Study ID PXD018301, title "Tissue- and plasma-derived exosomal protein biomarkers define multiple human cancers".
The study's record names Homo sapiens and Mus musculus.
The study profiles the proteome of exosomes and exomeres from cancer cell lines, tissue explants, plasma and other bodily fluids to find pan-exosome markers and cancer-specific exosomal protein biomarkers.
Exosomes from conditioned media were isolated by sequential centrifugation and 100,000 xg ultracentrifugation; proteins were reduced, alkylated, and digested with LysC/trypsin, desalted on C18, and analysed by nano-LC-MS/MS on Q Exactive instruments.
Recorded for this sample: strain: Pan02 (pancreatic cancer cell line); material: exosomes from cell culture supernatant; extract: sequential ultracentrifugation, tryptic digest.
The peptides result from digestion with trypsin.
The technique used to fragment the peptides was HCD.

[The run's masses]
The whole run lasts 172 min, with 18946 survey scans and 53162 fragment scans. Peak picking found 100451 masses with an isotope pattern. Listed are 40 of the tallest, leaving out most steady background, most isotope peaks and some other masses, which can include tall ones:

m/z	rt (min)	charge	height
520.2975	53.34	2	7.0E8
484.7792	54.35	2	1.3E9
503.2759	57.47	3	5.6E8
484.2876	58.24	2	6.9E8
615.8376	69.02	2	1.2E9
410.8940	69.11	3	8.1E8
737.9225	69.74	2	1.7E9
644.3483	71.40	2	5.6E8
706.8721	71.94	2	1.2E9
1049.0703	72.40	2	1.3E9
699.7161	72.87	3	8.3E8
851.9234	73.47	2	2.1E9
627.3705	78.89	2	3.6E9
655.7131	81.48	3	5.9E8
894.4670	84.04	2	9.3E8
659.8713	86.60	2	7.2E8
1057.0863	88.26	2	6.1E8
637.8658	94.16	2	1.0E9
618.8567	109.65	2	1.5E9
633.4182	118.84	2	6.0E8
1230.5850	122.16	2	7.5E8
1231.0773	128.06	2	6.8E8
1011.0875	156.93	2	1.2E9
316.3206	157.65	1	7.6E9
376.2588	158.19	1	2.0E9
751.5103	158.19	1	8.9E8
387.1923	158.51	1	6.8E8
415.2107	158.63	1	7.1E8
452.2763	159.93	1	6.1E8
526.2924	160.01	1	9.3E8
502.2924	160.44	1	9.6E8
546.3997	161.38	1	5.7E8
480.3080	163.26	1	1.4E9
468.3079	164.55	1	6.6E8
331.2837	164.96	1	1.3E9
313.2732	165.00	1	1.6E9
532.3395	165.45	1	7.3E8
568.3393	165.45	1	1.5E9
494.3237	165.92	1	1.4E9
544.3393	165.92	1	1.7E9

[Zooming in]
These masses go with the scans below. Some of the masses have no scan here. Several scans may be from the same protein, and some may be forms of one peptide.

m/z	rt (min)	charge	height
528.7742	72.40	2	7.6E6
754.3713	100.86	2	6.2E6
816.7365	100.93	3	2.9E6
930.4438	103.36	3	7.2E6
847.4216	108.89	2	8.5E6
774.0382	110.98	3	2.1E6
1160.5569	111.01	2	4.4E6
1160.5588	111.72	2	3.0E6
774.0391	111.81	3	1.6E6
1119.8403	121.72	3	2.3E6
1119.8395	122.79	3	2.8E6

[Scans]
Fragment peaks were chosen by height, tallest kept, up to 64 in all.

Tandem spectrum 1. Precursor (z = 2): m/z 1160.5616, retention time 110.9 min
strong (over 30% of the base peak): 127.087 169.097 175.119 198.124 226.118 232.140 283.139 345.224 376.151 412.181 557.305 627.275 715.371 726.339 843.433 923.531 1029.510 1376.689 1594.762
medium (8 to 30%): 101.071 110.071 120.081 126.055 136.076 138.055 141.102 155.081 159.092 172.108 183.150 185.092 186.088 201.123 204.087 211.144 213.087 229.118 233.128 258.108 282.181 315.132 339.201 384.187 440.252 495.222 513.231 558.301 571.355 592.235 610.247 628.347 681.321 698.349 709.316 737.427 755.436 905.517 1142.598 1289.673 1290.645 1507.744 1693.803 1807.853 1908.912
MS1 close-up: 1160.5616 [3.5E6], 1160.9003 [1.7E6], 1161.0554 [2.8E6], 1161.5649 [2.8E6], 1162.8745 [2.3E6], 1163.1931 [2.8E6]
Match: PGQETNVSMSFIWQSAPDIGR, strong
Protein: Gag-Pol polyprotein (A0A240FAT1)
Assigned peaks: imm. Q = 101.071 | imm. F = 120.081 | a2 = 127.087 | int. AP-CO = 141.102 | b2 = 155.081 | imm. W = 159.092 | int. AP = 169.097 | y1 = 175.119 | int. PD-CO = 185.092 | int. GQ = 186.088 | int. DI-CO = 201.123 | int. PD = 213.087 | int. DI = 229.118 | y2 = 232.140 | int. QE = 258.108 | b3 = 283.139 | int. GQE = 315.132 | y3 = 345.224 | a4 = 384.187 | b4 = 412.181 | b5-H2O = 495.222 | b5 = 513.231 | y5 = 557.305 | b6-NH3 = 610.247 | b6 = 627.275 | y6 = 628.347 | y7-NH3 = 698.349 | b7-NH3 = 709.316 | y7 = 715.371 | b7 = 726.339 | y8 = 843.433 | y9 = 1029.510 | y10 = 1142.598 | y11 = 1289.673 | y12 = 1376.689 | y13 = 1507.744 | y14 = 1594.762 | y16 = 1807.853 | y17 = 1908.912

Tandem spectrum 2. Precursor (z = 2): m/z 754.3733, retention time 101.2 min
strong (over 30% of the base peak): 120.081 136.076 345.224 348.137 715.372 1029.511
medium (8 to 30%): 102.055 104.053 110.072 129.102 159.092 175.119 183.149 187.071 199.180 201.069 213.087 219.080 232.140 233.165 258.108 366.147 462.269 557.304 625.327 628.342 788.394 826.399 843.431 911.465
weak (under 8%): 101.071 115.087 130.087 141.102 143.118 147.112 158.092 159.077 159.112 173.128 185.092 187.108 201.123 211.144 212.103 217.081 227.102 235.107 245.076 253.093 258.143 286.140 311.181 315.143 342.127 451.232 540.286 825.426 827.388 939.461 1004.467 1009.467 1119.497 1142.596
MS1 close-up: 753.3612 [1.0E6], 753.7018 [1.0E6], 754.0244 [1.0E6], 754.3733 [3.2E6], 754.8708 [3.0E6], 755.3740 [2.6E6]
Compared with scan 1, this peptide measures about 812.38 Da lighter. Recurring here: that scan's y2, y3, y5, y6, y7, y8, y9 and y10.
Match: MSFIWQSAPDIGR, very strong
Protein: Gag-Pol polyprotein (A0A240FAT1)
Assigned peaks: imm. Q = 101.071 | imm. M = 104.053 | imm. F = 120.081 | y1-NH3 = 158.092 | int. SA = 159.077 | imm. W = 159.092 | y1 = 175.119 | int. PD-CO = 185.092 | b2-H2O = 201.069 | int. PD = 213.087 | b2 = 219.080 | y2 = 232.140 | int. SF = 235.107 | int. DIG = 286.140 | int. WQ = 315.143 | y3 = 345.224 | b3-H2O = 348.137 | b3 = 366.147 | y5 = 557.304 | y6 = 628.342 | y7 = 715.372 | y8-H2O = 825.426 | y8-NH3 = 826.399 | y8 = 843.431 | y9 = 1029.511 | y10 = 1142.596

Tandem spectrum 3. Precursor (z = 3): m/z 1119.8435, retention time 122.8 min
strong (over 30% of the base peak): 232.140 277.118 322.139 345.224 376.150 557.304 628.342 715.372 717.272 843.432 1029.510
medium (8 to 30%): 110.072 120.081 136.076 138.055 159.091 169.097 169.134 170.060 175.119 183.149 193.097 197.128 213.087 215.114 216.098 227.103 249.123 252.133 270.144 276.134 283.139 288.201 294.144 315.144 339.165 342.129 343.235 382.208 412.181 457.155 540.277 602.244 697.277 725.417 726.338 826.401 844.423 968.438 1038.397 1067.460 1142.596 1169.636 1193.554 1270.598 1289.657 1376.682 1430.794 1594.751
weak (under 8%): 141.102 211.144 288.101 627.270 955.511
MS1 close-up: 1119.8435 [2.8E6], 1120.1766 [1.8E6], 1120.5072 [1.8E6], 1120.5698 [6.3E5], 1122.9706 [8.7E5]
Against scan 1, this peptide measures about 1037.40 Da heavier. Shared peaks include scan 1's y5, y6, y7, y8, y9, y10, y11 and y12.
Match: (+57.02)-YTPYDPEDPGQETNVSMSFIWQSAPDIGR, moderate
Protein: Gag-Pol polyprotein (A0A240FAT1), if the peptide is right
Assigned peaks: imm. F = 120.081 | imm. Y = 136.076 | int. AP-CO = 141.102 | imm. W = 159.091 | int. AP = 169.097 | y1 = 175.119 | a1 = 193.097 | int. DP = 213.087 | y2-NH3 = 215.114 | int. TN = 216.098 | int. PE = 227.103 | y2 = 232.140 | int. PGQ = 283.139 | a2 = 294.144 | int. WQ = 315.144 | b2 = 322.139 | int. DPE = 342.129 | y3 = 345.224 | int. PYD = 376.150 | int. PGQE = 412.181 | int. DPED = 457.155 | y5-NH3 = 540.277 | y5 = 557.304 | int. PYDPE = 602.244 | int. PGQETN = 627.270 | y6 = 628.342 | b5 = 697.277 | y7 = 715.372 | int. PYDPED = 717.272 | y8-NH3 = 826.401 | y8 = 843.432 | y9 = 1029.510 | b8 = 1038.397 | y10 = 1142.596 | y11 = 1289.657 | y12 = 1376.682

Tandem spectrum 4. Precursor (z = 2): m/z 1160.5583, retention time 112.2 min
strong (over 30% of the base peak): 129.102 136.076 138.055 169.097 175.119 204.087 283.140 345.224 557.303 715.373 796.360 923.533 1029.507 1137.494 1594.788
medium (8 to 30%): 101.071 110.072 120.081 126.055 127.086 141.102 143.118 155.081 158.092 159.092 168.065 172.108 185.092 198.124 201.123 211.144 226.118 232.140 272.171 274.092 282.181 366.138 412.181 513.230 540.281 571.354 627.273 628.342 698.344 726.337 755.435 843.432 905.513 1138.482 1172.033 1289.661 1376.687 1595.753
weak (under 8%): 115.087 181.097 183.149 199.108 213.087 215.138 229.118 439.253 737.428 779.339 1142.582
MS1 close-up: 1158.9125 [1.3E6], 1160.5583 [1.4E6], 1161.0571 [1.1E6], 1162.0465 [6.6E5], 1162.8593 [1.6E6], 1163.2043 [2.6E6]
The same precursor as scan 1. Recurring here: scan 1's y5, y6, y7, y8, y9, y10, y11 and y12.
Match: PGQETNVSMSFIWQSAPDIGR, very strong
Protein: Gag-Pol polyprotein (A0A240FAT1)
Assigned peaks: imm. Q = 101.071 | imm. F = 120.081 | a2 = 127.086 | int. AP-CO = 141.102 | b2 = 155.081 | y1-NH3 = 158.092 | imm. W = 159.092 | int. AP = 169.097 | y1 = 175.119 | int. PD-CO = 185.092 | int. DI-CO = 201.123 | int. PD = 213.087 | int. DI = 229.118 | y2 = 232.140 | b3 = 283.140 | y3 = 345.224 | b4 = 412.181 | b5 = 513.230 | y5-NH3 = 540.281 | y5 = 557.303 | b6 = 627.273 | y6 = 628.342 | y7-NH3 = 698.344 | y7 = 715.373 | b7 = 726.337 | y8 = 843.432 | y9 = 1029.507 | y10 = 1142.582 | y11 = 1289.661 | y12 = 1376.687

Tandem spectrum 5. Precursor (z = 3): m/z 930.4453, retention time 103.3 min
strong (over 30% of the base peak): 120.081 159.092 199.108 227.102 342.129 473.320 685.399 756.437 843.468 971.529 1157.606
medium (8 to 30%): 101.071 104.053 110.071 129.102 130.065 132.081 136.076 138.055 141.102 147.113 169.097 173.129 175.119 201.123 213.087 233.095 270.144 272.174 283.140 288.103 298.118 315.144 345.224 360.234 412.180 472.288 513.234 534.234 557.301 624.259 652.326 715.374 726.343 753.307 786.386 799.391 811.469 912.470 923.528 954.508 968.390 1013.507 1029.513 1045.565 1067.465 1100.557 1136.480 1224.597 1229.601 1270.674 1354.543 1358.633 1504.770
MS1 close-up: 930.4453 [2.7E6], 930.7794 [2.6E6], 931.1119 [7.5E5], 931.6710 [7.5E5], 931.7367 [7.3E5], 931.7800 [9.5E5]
Match: PEDPGQETNVSMSFIWQSAPDIGRK, very strong
Protein: Gag-Pol polyprotein (A0A240FAT1)
Assigned peaks: imm. Q = 101.071 | imm. M = 104.053 | imm. F = 120.081 | y1-H2O = 129.102 | int. AP-CO = 141.102 | y1 = 147.113 | imm. W = 159.092 | int. AP = 169.097 | a2 = 199.108 | int. DP = 213.087 | b2 = 227.102 | int. PGQ = 283.140 | int. WQ = 315.144 | b3 = 342.129 | y3 = 360.234 | int. PGQE = 412.180 | y4 = 473.320 | b6 = 624.259 | y6 = 685.399 | b7 = 753.307 | y7 = 756.437 | y8 = 843.468 | y9-NH3 = 954.508 | b9 = 968.390 | y9 = 971.529 | b10 = 1067.465 | b11-H2O = 1136.480 | y10 = 1157.606 | y22++ = 1224.597 | y11 = 1270.674 | b13-H2O = 1354.543 | y13 = 1504.770

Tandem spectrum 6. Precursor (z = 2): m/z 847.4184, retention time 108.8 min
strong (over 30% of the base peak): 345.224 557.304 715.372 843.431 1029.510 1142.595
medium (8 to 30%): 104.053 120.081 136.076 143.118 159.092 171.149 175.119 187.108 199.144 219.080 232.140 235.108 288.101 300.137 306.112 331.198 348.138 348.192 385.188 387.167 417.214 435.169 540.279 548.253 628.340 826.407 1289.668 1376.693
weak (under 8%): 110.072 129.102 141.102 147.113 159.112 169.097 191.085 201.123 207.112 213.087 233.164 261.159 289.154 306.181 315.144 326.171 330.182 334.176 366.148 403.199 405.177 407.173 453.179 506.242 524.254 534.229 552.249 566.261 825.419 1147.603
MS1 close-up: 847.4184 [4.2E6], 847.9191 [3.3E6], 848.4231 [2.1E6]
Against scan 2, the neutral mass is about 186.09 Da heavier. The peaks in common include that scan's y2, y3, y5, y6, y7, y8, y9 and y10. Shifted by that mass: that scan's b2 to 405.177 (b4 here), b3 to 552.249 (b5 here).
Match: VSMSFIWQSAPDIGR, very strong
Protein: Gag-Pol polyprotein (A0A240FAT1)
Assigned peaks: imm. M = 104.053 | imm. F = 120.081 | imm. W = 159.092 | a2 = 159.112 | b2-H2O = 169.097 | y1 = 175.119 | b2 = 187.108 | int. SM-CO = 191.085 | int. SF-CO = 207.112 | int. PD = 213.087 | int. SM = 219.080 | y2 = 232.140 | int. FI-CO = 233.164 | int. SF = 235.108 | int. FI = 261.159 | int. SMS-H2O = 288.101 | b3-H2O = 300.137 | int. SMS = 306.112 | int. WQ = 315.144 | int. PDI = 326.171 | int. SFI-H2O = 330.182 | y3 = 345.224 | int. MSF-H2O = 348.138 | int. SFI = 348.192 | int. MSF = 366.148 | b4-H2O = 387.167 | b4 = 405.177 | int. SMSF = 453.179 | a5 = 524.254 | y5-NH3 = 540.279 | b5 = 552.249 | y5 = 557.304 | y6 = 628.340 | y7 = 715.372 | y8-H2O = 825.419 | y8-NH3 = 826.407 | y8 = 843.431 | y9 = 1029.510 | y10 = 1142.595 | y11 = 1289.668 | y12 = 1376.693

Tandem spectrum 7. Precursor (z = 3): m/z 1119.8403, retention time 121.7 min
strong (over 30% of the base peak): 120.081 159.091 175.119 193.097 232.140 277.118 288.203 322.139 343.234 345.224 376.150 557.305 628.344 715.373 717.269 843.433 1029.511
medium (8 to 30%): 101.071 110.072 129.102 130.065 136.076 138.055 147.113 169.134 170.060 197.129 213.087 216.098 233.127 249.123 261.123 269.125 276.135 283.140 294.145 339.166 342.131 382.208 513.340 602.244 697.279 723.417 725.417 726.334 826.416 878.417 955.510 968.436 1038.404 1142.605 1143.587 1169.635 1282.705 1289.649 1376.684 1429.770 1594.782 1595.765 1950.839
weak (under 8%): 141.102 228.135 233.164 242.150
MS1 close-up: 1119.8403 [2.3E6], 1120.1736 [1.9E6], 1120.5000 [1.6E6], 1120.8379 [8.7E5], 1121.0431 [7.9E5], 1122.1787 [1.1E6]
Against scan 1, this peptide measures about 1037.39 Da heavier. The peaks in common include scan 1's y6, y7, y8, y9, y10, y11, y12 and y14.
Match: (+57.02)-YTPYDPEDPGQETNVSMSFIWQSAPDIGR, moderate
Protein: Gag-Pol polyprotein (A0A240FAT1), if the peptide is right
Assigned peaks: imm. Q = 101.071 | imm. F = 120.081 | imm. Y = 136.076 | imm. W = 159.091 | y1 = 175.119 | a1 = 193.097 | int. DP = 213.087 | int. TN = 216.098 | y2 = 232.140 | int. PY-CO = 233.127 | int. PY = 261.123 | int. PGQ = 283.140 | a2 = 294.145 | b2 = 322.139 | int. DPE = 342.131 | y3 = 345.224 | int. PYD = 376.150 | y5 = 557.305 | int. PYDPE = 602.244 | y6 = 628.344 | b5 = 697.279 | y7 = 715.373 | int. PYDPED = 717.269 | y8 = 843.433 | y9 = 1029.511 | b8 = 1038.404 | y10 = 1142.605 | y11 = 1289.649 | y12 = 1376.684 | y14 = 1594.782

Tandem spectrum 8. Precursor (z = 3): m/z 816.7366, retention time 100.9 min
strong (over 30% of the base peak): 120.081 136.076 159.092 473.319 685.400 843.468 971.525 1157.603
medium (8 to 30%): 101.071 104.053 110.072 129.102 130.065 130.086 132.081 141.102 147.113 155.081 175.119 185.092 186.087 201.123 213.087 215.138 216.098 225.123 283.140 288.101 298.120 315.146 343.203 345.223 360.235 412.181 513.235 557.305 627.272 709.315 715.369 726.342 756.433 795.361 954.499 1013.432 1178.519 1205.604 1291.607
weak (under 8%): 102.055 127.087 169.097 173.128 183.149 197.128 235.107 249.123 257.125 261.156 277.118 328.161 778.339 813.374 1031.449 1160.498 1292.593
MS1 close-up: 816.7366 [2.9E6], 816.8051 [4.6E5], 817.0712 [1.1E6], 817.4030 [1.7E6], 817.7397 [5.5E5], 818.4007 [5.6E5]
Compared with scan 1, this peptide measures about 128.08 Da heavier. The peaks in common include scan 1's b2, b3, b4, b5, b6 and b7. Moved by the same mass: that scan's y5 to 685.400 (y6 here), y6 to 756.433 (y7 here), y7 to 843.468 (y8 here), y8 to 971.525 (y9 here), y9 to 1157.603 (y10 here).
Match: PGQETNVSMSFIWQSAPDIGRK, very strong
Protein: Gag-Pol polyprotein (A0A240FAT1)
Assigned peaks: imm. Q = 101.071 | imm. E = 102.055 | imm. M = 104.053 | imm. F = 120.081 | a2 = 127.087 | y1-H2O = 129.102 | y1-NH3 = 130.086 | int. AP-CO = 141.102 | y1 = 147.113 | b2 = 155.081 | imm. W = 159.092 | int. AP = 169.097 | int. PD-CO = 185.092 | int. GQ = 186.087 | int. PD = 213.087 | int. TN = 216.098 | int. SF = 235.107 | b3 = 283.140 | int. WQ = 315.146 | y6++ = 343.203 | y3 = 360.235 | b4 = 412.181 | y4 = 473.319 | b5 = 513.235 | b6 = 627.272 | y6 = 685.400 | b7-NH3 = 709.315 | b7 = 726.342 | y7 = 756.433 | b8-H2O = 795.361 | b8 = 813.374 | y8 = 843.468 | y9-NH3 = 954.499 | y9 = 971.525 | b10-H2O = 1013.432 | b10 = 1031.449 | y10 = 1157.603 | b11-H2O = 1160.498 | b11 = 1178.519 | b12 = 1291.607

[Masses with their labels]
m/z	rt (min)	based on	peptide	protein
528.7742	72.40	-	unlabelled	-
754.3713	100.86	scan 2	MSFIWQSAPDIGR	Gag-Pol polyprotein (A0A240FAT1)
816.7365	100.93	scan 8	PGQETNVSMSFIWQSAPDIGRK	Gag-Pol polyprotein (A0A240FAT1)
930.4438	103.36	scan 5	PEDPGQETNVSMSFIWQSAPDIGRK	Gag-Pol polyprotein (A0A240FAT1)
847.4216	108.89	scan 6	VSMSFIWQSAPDIGR	Gag-Pol polyprotein (A0A240FAT1)
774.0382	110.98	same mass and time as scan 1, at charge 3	PGQETNVSMSFIWQSAPDIGR	Gag-Pol polyprotein (A0A240FAT1)
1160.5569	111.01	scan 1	PGQETNVSMSFIWQSAPDIGR	Gag-Pol polyprotein (A0A240FAT1)
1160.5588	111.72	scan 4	PGQETNVSMSFIWQSAPDIGR	Gag-Pol polyprotein (A0A240FAT1)
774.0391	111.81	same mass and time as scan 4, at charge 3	PGQETNVSMSFIWQSAPDIGR	Gag-Pol polyprotein (A0A240FAT1)
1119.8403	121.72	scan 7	(+57.02)-YTPYDPEDPGQETNVSMSFIWQSAPDIGR (uncertain)	Gag-Pol polyprotein (A0A240FAT1), if the peptide is right
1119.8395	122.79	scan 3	(+57.02)-YTPYDPEDPGQETNVSMSFIWQSAPDIGR (uncertain)	Gag-Pol polyprotein (A0A240FAT1), if the peptide is right

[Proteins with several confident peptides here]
- Scans 1, 2, 4, 5, 6 and 8: 5 peptides of Gag-Pol polyprotein (A0A240FAT1). These scans cover residues 383-407 of its 1734 residues. Scans 3 and 7 may belong here too.